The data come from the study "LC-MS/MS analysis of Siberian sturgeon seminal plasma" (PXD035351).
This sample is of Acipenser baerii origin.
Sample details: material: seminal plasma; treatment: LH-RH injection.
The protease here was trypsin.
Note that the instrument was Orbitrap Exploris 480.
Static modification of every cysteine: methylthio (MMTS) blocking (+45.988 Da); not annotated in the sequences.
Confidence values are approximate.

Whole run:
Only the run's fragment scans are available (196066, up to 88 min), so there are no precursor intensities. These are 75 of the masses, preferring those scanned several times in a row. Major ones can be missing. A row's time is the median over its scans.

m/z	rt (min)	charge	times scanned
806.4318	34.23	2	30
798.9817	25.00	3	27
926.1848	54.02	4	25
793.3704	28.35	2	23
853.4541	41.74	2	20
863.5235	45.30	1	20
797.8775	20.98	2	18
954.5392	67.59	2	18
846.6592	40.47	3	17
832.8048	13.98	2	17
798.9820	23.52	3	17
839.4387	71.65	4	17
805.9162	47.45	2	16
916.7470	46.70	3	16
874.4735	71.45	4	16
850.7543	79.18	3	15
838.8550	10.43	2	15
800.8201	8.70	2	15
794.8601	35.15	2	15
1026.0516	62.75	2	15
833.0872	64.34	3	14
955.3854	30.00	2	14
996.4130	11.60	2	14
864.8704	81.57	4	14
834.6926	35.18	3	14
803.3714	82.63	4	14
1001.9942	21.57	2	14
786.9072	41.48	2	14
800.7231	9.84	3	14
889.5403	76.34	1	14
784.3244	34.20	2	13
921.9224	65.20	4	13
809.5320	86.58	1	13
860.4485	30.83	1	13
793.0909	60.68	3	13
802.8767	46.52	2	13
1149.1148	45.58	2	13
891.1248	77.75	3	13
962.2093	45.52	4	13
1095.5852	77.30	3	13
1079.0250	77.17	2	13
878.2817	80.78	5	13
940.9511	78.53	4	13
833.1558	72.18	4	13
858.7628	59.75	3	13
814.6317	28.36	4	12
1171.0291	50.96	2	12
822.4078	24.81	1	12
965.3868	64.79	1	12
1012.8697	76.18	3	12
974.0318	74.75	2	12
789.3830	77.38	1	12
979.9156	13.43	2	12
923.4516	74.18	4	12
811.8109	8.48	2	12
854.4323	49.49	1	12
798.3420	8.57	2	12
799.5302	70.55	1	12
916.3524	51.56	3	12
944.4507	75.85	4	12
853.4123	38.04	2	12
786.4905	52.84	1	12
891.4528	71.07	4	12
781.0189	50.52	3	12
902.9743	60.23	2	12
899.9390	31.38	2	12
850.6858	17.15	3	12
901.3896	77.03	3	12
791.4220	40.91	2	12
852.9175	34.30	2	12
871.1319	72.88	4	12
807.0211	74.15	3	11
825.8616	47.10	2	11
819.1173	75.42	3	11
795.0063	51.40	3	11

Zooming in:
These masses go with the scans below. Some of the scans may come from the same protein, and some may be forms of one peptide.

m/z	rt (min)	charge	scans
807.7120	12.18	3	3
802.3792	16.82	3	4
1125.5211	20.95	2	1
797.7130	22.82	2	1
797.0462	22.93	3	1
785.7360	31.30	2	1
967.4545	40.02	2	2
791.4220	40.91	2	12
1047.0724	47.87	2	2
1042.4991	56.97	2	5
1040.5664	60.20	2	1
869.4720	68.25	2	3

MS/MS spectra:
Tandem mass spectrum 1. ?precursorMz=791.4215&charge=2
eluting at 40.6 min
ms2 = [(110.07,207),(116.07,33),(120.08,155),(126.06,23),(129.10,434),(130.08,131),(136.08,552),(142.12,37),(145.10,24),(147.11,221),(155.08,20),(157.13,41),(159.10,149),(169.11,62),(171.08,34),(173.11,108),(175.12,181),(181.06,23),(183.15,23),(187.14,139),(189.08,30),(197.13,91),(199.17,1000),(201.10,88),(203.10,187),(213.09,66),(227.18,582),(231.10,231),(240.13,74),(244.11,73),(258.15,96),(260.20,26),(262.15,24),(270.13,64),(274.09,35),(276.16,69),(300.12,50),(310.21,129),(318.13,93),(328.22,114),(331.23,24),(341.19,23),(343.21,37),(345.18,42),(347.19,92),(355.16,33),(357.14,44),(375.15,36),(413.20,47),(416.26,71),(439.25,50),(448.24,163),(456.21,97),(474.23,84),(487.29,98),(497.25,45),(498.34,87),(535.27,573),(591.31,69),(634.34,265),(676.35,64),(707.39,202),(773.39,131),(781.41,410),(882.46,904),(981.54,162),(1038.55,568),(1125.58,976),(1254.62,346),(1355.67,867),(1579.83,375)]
Assignment: ILTESGVTFVSTAEK
Estimated probability: 99%
Protein: Actin-85C-like (ACT6, A0AAD8G3F3, Acipenser oxyrinchus)
Fragment annotation: y11+ (1125.58); y8+ (882.46); y13+ (1355.67); b2+ (227.18); y5+ (535.27); y10+ (1038.55); y7+ (781.41); y12+ (1254.62); y6+ (634.34); internal-TE (231.10); y1+ (147.11); internal-TE-CO (203.10); y4+ (448.24); immonium F (120.08); b3-H2O+ (310.21); b3+ (328.22); y2-H2O+ (258.15); internal-TES (318.13); y3+ (347.19); y2+ (276.16); internal-TE-H2O (213.09); internal-TES-H2O (300.12); b4-H2O+ (439.25); internal-SGVT (345.18); internal-TESG (375.15)

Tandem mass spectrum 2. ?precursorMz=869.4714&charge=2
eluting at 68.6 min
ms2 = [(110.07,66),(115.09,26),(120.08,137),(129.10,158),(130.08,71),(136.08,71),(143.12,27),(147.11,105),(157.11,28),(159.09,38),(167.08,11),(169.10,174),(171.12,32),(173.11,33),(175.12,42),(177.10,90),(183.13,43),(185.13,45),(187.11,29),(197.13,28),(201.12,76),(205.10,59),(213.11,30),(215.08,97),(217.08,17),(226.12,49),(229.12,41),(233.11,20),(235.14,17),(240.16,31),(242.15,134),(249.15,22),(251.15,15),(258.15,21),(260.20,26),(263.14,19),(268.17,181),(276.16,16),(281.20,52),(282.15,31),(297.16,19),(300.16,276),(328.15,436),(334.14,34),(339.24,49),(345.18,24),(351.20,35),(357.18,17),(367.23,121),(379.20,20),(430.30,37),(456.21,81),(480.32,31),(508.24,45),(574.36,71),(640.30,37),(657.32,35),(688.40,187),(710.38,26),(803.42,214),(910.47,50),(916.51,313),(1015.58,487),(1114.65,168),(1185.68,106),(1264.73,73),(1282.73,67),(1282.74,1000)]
Assignment: [+42.0106]-GDLQPAVVIDNGSGLIK
Estimated probability: 99%
Protein: a variant or close relative of Actin-85C-like (ACT6, A0AAD8G3F3, Acipenser oxyrinchus)
Fragment annotation: y13+ (1282.74); y10+ (1015.58); b3+ (328.15); y9+ (916.51); a3+ (300.16); y8+ (803.42); y7+ (688.40); internal-PAV (268.17); y11+ (1114.65); y12+ (1185.68); y1+ (147.11); b4+ (456.21); y13-H2O+ (1264.73); y6+ (574.36); internal-QP (226.12); internal-DL (229.12); y4+ (430.30); internal-PAVVI (480.32); y2+ (260.20); internal-SGL (258.15); internal-QPA (297.16); internal-DLQ (357.18)

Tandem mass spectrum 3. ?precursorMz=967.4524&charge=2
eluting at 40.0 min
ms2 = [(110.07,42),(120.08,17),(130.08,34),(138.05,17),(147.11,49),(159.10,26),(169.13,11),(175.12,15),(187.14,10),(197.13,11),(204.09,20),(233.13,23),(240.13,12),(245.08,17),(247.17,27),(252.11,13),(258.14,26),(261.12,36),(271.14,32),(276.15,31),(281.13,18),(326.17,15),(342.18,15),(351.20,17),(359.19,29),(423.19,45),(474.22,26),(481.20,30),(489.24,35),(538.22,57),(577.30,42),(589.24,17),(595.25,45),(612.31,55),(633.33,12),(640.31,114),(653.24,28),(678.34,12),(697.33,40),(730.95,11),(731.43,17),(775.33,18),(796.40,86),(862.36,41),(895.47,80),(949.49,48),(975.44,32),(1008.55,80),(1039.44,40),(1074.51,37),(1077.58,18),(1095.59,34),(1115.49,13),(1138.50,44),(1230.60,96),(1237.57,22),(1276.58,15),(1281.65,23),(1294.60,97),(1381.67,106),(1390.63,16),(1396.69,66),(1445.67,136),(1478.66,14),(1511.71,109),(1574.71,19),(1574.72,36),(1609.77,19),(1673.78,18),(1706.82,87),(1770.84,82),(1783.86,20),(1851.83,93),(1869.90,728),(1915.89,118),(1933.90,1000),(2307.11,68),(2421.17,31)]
Assignment: unidentified

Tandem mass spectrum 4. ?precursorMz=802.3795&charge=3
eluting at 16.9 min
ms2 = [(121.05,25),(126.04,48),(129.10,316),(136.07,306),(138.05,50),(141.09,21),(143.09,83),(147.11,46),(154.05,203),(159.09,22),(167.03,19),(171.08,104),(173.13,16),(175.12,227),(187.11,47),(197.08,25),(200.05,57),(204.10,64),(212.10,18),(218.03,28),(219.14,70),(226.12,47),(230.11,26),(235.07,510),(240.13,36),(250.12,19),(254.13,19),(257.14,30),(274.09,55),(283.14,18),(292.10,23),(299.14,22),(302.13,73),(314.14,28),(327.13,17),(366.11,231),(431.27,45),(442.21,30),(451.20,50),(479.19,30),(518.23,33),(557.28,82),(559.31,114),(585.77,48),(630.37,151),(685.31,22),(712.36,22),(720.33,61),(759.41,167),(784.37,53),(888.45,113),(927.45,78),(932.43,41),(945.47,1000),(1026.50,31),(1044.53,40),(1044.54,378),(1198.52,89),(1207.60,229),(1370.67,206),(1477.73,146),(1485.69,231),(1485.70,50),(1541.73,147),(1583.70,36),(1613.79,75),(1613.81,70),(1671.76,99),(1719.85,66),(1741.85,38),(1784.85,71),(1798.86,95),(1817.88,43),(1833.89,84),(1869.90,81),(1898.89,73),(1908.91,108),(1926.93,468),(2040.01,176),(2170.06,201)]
Assignment: SM[+15.9949]MIGAGQKDYYVGEEAQQKR
Estimated probability: 98%
Protein: Actin-85C-like (ACT6, A0AAD8G3F3, Acipenser oxyrinchus)
Fragment annotation: y8+ (945.47); b2+ (235.07); y17+ (1926.93); y9+ (1044.54); b3+ (366.11); y10+ (1207.60); y1+ (175.12); y11+ (1370.67); y18+ (2040.01); y6+ (759.41); y5+ (630.37); y7+ (888.45); y17-H2O+ (1908.91); y15+ (1798.86); b11+ (1198.52); y16+ (1869.90); y8-H2O+ (927.45); y13+ (1613.79); y12+ (1485.70); a4+ (451.20); y3+ (431.27); y14+ (1741.85); b10++ (518.23); b4+ (479.19); internal-GAGQ (314.14)

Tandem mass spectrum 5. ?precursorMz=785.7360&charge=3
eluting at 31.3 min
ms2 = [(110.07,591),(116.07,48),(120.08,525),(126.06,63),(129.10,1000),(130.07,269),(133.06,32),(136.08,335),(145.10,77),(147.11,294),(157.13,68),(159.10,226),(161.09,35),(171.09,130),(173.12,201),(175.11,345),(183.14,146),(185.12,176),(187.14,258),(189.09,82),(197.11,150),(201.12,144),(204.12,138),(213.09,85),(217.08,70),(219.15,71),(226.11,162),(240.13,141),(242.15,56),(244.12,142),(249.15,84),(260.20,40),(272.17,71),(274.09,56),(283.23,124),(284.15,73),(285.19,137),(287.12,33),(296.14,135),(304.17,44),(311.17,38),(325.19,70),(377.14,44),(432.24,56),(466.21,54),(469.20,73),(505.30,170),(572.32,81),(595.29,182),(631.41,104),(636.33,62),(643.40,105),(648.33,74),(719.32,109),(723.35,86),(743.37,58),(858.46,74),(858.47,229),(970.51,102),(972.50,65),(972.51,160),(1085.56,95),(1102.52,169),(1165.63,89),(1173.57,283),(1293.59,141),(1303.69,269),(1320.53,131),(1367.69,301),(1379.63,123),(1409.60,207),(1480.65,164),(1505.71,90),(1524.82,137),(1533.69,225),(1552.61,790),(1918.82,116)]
Assignment: STERPAMVTEAPLNPLTN[+0.9840]REK
Estimated probability: 80%
Protein: Actin-85C-like (ACT6, A0AAD8G3F3, Acipenser oxyrinchus), if the peptide is right
Fragment annotation: y1+ (147.11); b11+ (1173.57); y7+ (858.47); b10+ (1102.52); y8+ (972.51); y10-NH3+ (1165.63); b2+ (189.09); y5+ (648.33); a2+ (161.09)

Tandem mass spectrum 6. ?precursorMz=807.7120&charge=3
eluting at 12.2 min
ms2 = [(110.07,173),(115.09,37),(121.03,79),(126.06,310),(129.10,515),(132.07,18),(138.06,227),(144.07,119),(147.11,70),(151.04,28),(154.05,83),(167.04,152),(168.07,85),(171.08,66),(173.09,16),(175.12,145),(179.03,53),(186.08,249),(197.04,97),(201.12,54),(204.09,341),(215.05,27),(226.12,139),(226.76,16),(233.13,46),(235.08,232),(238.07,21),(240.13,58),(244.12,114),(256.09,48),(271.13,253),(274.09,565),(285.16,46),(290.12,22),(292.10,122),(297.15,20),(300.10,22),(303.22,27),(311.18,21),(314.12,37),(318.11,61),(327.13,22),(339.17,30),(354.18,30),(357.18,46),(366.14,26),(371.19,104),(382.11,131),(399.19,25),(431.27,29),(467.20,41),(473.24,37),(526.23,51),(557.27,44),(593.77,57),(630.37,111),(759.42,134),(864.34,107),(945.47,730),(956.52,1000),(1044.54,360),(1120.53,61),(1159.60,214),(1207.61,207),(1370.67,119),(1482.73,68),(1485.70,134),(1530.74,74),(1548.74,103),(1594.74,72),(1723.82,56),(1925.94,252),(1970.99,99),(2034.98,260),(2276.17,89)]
Compared with scan 4, this peptide measures about 16.00 Da heavier. The peaks in common include scan 4's y3+, y5+, y6+, y8+, y9+, y10+, y11+ and y12+. Moved by the same mass, divided by the ion's charge: that scan's b3+ to 382.11, b10++ to 526.23.
Assignment: SM[+15.9949]M[+15.9949]IGAGQKDYYVGEEAQQKR
Estimated probability: 99%
Protein: Actin-85C-like (ACT6, A0AAD8G3F3, Acipenser oxyrinchus)
Fragment annotation: y8+ (945.47); y9+ (1044.54); y10+ (1207.61); y1+ (175.12); y6+ (759.42); y12+ (1485.70); b3+ (382.11); y11+ (1370.67); y5+ (630.37); b2-CH4SO+ (171.08); b3-CH4SO+ (318.11); b10++ (526.23); y8++ (473.24); y3+ (431.27); y2+ (303.22)

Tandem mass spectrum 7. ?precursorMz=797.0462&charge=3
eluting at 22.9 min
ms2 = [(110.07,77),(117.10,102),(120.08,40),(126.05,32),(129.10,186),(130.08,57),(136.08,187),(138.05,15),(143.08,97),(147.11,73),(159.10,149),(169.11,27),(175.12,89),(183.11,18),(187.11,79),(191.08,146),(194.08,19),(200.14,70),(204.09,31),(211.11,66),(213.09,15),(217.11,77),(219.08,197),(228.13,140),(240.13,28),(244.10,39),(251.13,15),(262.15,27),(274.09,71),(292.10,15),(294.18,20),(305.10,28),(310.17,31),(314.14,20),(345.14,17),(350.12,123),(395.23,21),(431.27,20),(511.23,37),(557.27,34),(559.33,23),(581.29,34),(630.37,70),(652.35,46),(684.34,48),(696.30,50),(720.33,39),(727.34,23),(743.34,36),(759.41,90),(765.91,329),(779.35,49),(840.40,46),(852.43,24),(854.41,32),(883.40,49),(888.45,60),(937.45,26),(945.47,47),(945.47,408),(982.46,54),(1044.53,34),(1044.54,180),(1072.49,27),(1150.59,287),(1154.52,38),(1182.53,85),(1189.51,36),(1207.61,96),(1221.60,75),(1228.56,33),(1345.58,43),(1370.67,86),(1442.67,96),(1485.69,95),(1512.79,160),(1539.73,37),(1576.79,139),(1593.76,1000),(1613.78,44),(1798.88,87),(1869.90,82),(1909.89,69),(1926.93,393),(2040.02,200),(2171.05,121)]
Against scan 4, this peptide measures about 16.00 Da lighter. Recurring here: that scan's y10+, y11+, y12+, y13+, y15+, y16+, y17+ and y18+. Moved by the same mass: scan 4's b2+ to 219.08, b3+ to 350.12, b11+ to 1182.53.
Assignment: SMMIGAGQKDYYVGEEAQQKR
Estimated probability: 99%
Protein: Actin-85C-like (ACT6, A0AAD8G3F3, Acipenser oxyrinchus)
Fragment annotation: y8+ (945.47); y17+ (1926.93); y18+ (2040.02); b2+ (219.08); immonium Y (136.08); y9+ (1044.54); a2+ (191.08); b3+ (350.12); y19+ (2171.05); y10+ (1207.61); y12+ (1485.69); y6+ (759.41); y1+ (175.12); y15+ (1798.88); y11+ (1370.67); b11+ (1182.53); y16+ (1869.90); y5+ (630.37); y17-NH3+ (1909.89); y7+ (888.45); y13+ (1613.78); b12+ (1345.58); y12++ (743.34); y4+ (559.33); y3+ (431.27); internal-GAGQ (314.14)

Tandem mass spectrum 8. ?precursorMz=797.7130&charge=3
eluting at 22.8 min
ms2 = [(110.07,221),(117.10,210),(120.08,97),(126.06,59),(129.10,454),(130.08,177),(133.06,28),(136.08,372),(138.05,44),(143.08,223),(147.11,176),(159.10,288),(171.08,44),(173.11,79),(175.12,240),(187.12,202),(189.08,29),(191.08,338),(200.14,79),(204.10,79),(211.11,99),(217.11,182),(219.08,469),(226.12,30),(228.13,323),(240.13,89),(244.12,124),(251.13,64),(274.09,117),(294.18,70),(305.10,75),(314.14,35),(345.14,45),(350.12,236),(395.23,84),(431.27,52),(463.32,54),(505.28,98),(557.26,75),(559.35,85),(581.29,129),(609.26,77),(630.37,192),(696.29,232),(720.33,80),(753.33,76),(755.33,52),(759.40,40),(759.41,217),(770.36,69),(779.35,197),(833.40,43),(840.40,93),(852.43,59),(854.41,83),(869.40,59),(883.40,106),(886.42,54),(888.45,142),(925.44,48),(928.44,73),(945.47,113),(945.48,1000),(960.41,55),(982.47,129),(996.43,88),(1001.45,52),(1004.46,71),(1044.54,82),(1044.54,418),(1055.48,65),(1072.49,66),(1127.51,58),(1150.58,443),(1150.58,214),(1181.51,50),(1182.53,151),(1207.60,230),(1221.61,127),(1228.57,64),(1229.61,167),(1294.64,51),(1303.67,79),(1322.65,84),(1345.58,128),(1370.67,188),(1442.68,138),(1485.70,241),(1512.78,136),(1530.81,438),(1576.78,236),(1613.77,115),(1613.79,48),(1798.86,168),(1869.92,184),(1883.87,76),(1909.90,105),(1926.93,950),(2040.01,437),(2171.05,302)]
Assignment: SMMIGAGQKDYYVGEEAQQKR as its M+2 isotope
Estimated probability: 99%
Protein: Actin-85C-like (ACT6, A0AAD8G3F3, Acipenser oxyrinchus)
Fragment annotation: y8+ (945.48); y17+ (1926.93); b2+ (219.08); y18+ (2040.01); y9+ (1044.54); immonium Y (136.08); a2+ (191.08); y19+ (2171.05); y12+ (1485.70); y1+ (175.12); b3+ (350.12); y10+ (1207.60); y6+ (759.41); y5+ (630.37); y11+ (1370.67); y16+ (1869.92); y15+ (1798.86); b11+ (1182.53); y7+ (888.45); b12+ (1345.58); y17-NH3+ (1909.90); y8-NH3+ (928.44); b9-H2O+ (886.42); y3+ (431.27); b10-H2O+ (1001.45); y13+ (1613.79); internal-GAGQ (314.14)

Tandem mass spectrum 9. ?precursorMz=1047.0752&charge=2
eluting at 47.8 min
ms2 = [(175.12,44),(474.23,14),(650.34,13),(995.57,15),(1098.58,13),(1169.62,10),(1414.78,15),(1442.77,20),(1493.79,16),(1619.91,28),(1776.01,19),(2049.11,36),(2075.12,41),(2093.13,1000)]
Assignment: STERPAILTEAPLNPLTNR
Estimated probability: 90%
Protein: a variant or close relative of Actin-85C-like (ACT6, A0AAD8G3F3, Acipenser oxyrinchus)
Fragment annotation: p+ (2093.13); y1+ (175.12); y15+ (1619.91); y16+ (1776.01); b14+ (1493.79); y9+ (995.57); b4+ (474.23); b10+ (1098.58); b11+ (1169.62)

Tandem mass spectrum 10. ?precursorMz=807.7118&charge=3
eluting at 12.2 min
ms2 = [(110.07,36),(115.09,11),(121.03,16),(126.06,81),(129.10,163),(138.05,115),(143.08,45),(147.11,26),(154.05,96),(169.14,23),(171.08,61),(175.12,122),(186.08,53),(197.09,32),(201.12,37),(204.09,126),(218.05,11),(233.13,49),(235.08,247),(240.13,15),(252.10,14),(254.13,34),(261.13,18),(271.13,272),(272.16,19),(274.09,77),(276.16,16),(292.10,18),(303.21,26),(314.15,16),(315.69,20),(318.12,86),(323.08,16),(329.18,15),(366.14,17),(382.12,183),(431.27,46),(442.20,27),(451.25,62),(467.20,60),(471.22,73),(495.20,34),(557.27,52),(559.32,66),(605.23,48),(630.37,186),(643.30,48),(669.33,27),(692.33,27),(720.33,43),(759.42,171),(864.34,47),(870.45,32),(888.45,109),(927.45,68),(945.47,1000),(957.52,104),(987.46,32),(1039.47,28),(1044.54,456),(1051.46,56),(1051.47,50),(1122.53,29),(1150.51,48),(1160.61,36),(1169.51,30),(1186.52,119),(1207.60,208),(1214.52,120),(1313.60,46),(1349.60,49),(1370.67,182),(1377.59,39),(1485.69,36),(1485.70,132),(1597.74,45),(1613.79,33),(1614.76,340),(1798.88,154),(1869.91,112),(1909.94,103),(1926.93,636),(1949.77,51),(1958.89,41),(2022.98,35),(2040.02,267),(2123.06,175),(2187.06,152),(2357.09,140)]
The same precursor as scan 6 and at about the same time. Shared peaks include scan 6's y3+, y5+, y6+, y8+, y9+, y10+, y11+ and y12+.
Assignment: SM[+15.9949]M[+15.9949]IGAGQKDYYVGEEAQQKR
Estimated probability: 99%
Protein: Actin-85C-like (ACT6, A0AAD8G3F3, Acipenser oxyrinchus)
Fragment annotation: y8+ (945.47); y17+ (1926.93); y9+ (1044.54); y18+ (2040.02); b2+ (235.08); y10+ (1207.60); y5+ (630.37); b3+ (382.12); y11+ (1370.67); y19-CH4SO+ (2123.06); y6+ (759.42); y15+ (1798.88); y19+ (2187.06); y1+ (175.12); b11+ (1214.52); a11+ (1186.52); y16+ (1869.91); y7+ (888.45); y8-H2O+ (927.45); a4+ (467.20); b10+ (1051.46); internal-M[+15.9949]I-CO (233.13); b11-CH4SO+ (1150.51); y3+ (431.27); b12+ (1377.59); y12+ (1485.69); y18-NH3+ (2022.98); b4+ (495.20); y13+ (1613.79); y7-H2O+ (870.45); b10-CH4SO+ (987.46); y2+ (303.21); y5++ (315.69); internal-M[+15.9949]I (261.13); internal-GAGQ (314.15)

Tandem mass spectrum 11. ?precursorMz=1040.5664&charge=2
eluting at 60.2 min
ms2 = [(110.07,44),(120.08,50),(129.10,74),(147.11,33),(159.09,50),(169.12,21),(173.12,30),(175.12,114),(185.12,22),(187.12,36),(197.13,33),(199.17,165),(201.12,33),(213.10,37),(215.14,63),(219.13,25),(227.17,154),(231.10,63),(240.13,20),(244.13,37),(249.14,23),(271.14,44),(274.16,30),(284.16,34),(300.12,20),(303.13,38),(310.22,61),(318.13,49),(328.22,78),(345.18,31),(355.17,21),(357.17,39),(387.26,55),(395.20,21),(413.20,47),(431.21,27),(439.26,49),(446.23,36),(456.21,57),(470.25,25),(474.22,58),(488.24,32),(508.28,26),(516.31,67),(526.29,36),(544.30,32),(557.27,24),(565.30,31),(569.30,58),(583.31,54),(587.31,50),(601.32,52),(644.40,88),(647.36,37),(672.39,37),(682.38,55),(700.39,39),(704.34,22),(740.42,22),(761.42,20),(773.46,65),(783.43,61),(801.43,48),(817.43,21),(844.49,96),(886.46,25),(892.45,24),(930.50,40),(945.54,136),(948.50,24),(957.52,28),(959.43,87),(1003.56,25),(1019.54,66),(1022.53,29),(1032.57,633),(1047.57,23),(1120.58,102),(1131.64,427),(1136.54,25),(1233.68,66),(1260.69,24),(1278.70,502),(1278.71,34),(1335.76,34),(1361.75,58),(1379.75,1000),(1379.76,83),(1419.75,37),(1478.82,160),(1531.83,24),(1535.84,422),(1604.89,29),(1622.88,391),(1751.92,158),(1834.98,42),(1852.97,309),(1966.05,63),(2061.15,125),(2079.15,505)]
Assignment: ILTESGVTFVSTAEKEIVR as its M+1 isotope
Estimated probability: 99%
Protein: Actin-85C-like (ACT6, A0AAD8G3F3, Acipenser oxyrinchus)
Fragment annotation: y12+ (1379.75); y9+ (1032.57); p+ (2079.15); y11+ (1278.70); y10+ (1131.64); y14+ (1535.84); y15+ (1622.88); y17+ (1852.97); y13+ (1478.82); y16+ (1751.92); b2+ (227.17); y8+ (945.54); y1+ (175.12); y7+ (844.49); y5+ (644.40); y4+ (516.31); y6+ (773.46); internal-LT (215.14); internal-TE (231.10); y18+ (1966.05); b8-H2O+ (783.43); b3-H2O+ (310.22); y12-H2O+ (1361.75); y3+ (387.26); b7-H2O+ (682.38); b6-H2O+ (583.31); b6+ (601.32); immonium F (120.08); b4-H2O+ (439.26); internal-TES (318.13); b8+ (801.43); y17-H2O+ (1834.98); b9-H2O+ (930.50); b7+ (700.39); a7+ (672.39); b5-H2O+ (526.29); internal-LT-H2O (197.13); b5+ (544.30); internal-SGVT (345.18); y15-H2O+ (1604.89); internal-LTES (431.21); y9-NH3++ (508.28); y11-H2O+ (1260.69); b9+ (948.50); b10+ (1047.57); internal-TES-H2O (300.12)

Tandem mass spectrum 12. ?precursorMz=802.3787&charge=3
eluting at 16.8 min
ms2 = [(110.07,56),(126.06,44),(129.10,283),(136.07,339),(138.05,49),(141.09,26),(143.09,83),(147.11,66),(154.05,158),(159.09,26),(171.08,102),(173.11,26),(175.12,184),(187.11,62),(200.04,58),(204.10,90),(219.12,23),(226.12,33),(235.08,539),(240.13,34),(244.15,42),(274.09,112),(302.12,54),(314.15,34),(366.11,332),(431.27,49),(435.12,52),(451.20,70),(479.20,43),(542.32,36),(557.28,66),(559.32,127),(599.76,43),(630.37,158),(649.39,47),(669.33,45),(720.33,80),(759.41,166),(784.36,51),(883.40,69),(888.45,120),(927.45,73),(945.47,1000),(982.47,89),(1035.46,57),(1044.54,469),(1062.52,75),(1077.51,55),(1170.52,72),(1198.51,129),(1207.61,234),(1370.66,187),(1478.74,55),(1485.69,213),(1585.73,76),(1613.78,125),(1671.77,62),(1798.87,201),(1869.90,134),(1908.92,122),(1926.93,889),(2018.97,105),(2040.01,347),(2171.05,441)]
The same precursor as scan 4 and at about the same time. Recurring here: that scan's y10+, y11+, y12+, y13+, y15+, y16+, y17+ and y18+.
Assignment: SM[+15.9949]MIGAGQKDYYVGEEAQQKR
Estimated probability: 95%
Protein: Actin-85C-like (ACT6, A0AAD8G3F3, Acipenser oxyrinchus)
Fragment annotation: y8+ (945.47); y17+ (1926.93); b2+ (235.08); y9+ (1044.54); y19+ (2171.05); y18+ (2040.01); b3+ (366.11); y10+ (1207.61); y12+ (1485.69); y15+ (1798.87); y11+ (1370.66); y1+ (175.12); y6+ (759.41); y5+ (630.37); y16+ (1869.90); b11+ (1198.51); y13+ (1613.78); y17-H2O+ (1908.92); y7+ (888.45); a11+ (1170.52); a4+ (451.20); b10+ (1035.46); y19-NH3++ (1077.51); y3+ (431.27); b11++ (599.76); b4+ (479.20); internal-GAGQ (314.15)

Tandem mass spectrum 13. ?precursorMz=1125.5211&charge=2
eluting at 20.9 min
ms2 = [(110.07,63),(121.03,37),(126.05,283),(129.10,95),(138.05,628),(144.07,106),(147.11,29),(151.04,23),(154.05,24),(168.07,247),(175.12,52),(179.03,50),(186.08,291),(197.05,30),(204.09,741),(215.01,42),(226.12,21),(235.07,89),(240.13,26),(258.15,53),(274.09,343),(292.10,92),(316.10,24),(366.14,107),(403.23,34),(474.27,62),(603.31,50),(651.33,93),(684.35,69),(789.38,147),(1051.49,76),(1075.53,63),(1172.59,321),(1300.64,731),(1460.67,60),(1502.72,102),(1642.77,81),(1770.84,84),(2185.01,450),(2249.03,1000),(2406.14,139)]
Assignment: SM[+15.9949]MIGAGQKDYYVGEEAQQK as its M+1 isotope
Estimated probability: 80%
Next best: SMM[+15.9949]IGAGQKDYYVGEEAQQK as its M+1 isotope (10%)
Too few site-determining ions to place the modification firmly.
Protein: Actin-85C-like (ACT6, A0AAD8G3F3, Acipenser oxyrinchus)
Fragment annotation, taking the likeliest candidate: p+ (2249.03); y7+ (789.38); y1-H2O+ (129.10); b2+ (235.07); y16+ (1770.84); y14+ (1642.77); y9+ (1051.49); y4+ (474.27); b13+ (1460.67); y2-NH3+ (258.15); y5+ (603.31); y3+ (403.23); y1+ (147.11)

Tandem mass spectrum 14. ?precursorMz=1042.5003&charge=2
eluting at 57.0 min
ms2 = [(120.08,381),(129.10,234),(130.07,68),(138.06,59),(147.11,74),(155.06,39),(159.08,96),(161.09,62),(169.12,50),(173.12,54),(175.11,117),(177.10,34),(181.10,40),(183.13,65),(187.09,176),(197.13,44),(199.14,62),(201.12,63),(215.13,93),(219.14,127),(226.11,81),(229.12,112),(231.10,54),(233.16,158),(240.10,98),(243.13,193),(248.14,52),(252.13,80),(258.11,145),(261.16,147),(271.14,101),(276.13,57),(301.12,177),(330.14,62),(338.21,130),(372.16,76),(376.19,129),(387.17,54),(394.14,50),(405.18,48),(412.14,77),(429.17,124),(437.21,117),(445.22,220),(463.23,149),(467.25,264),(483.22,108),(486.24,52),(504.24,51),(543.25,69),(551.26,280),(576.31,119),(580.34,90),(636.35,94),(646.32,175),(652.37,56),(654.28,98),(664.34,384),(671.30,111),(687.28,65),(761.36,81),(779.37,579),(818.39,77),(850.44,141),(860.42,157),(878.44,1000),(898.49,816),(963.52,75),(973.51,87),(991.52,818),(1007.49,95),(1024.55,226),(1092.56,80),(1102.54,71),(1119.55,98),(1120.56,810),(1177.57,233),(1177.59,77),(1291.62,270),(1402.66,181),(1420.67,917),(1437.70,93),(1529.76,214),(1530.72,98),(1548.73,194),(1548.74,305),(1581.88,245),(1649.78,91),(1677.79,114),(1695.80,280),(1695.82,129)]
Assignment: SLFSTQQ[+0.9840]TLYSIYSMADK
Estimated probability: 65%
Protein: Protein THEMIS-like (Themis3, A0AAD8LR54, Acipenser oxyrinchus), if the peptide is right
Fragment annotation: y12+ (1420.67); b6+ (664.34); immonium F (120.08); y5+ (551.26); y11+ (1291.62); y13+ (1548.73); y12-H2O+ (1402.66); y11++ (646.32); y13-H2O+ (1530.72); b9+ (1007.49); y14+ (1649.78); y1+ (147.11); b2+ (201.12)

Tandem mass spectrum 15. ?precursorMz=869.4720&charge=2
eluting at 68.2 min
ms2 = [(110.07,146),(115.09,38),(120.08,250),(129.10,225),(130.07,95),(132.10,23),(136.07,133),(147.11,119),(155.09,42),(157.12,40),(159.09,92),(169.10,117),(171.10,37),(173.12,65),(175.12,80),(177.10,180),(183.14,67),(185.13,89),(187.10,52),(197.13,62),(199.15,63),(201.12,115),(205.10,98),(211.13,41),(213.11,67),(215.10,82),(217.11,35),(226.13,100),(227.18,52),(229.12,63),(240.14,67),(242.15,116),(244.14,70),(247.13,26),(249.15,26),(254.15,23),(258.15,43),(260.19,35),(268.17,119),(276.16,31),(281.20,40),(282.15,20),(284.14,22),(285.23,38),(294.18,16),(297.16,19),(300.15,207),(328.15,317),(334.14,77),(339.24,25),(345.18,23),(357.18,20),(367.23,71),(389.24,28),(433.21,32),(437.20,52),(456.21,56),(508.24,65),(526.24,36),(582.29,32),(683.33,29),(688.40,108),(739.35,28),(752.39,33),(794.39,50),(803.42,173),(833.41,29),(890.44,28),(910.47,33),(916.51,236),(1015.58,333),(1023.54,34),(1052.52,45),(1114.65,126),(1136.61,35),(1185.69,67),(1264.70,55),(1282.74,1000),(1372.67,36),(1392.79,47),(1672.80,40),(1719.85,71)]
Same precursor as scan 2 and at about the same time. Recurring here: that scan's y2+, y7+, y8+, y9+, y10+, y11+, y12+ and y13+.
Assignment: [+42.0106]-GDLQPAVVIDNGSGLIK
Estimated probability: 99%
Protein: a variant or close relative of Actin-85C-like (ACT6, A0AAD8G3F3, Acipenser oxyrinchus)
Fragment annotation: y13+ (1282.74); y10+ (1015.58); b3+ (328.15); y9+ (916.51); a3+ (300.15); y8+ (803.42); y11+ (1114.65); internal-PAV (268.17); y1+ (147.11); y7+ (688.40); internal-PAVV (367.23); y12+ (1185.69); internal-DL (229.12); b4+ (456.21); y14-H2O+ (1392.79); internal-SGL (258.15); y2+ (260.19); internal-DLQ (357.18); internal-QPA (297.16)

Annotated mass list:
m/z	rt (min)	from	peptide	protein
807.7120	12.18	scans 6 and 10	SM[+15.9949]M[+15.9949]IGAGQKDYYVGEEAQQKR	ACT6
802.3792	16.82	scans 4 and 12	SM[+15.9949]MIGAGQKDYYVGEEAQQKR	ACT6
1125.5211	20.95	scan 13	SM[+15.9949]MIGAGQKDYYVGEEAQQK as its M+1 isotope (site uncertain)	ACT6
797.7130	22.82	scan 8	SMMIGAGQKDYYVGEEAQQKR as its M+2 isotope	ACT6
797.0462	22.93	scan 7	SMMIGAGQKDYYVGEEAQQKR	ACT6
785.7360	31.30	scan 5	STERPAMVTEAPLNPLTN[+0.9840]REK (uncertain)	ACT6, if the peptide is right
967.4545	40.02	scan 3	no label	-
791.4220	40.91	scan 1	ILTESGVTFVSTAEK	ACT6
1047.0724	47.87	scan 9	STERPAILTEAPLNPLTNR	a variant or close relative of ACT6
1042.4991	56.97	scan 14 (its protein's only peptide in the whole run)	SLFSTQQ[+0.9840]TLYSIYSMADK (uncertain)	Themis3, if the peptide is right (rests on one peptide)
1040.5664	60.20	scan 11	ILTESGVTFVSTAEKEIVR as its M+1 isotope	ACT6
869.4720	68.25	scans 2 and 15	[+42.0106]-GDLQPAVVIDNGSGLIK	a variant or close relative of ACT6

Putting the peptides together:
- Scans 1, 2, 4, 6, 7, 8, 9, 10, 11, 12, 13 and 15: 6 peptides of Actin-85C-like (ACT6, A0AAD8G3F3, Acipenser oxyrinchus) or of its close relatives. Scan 5 may belong here too.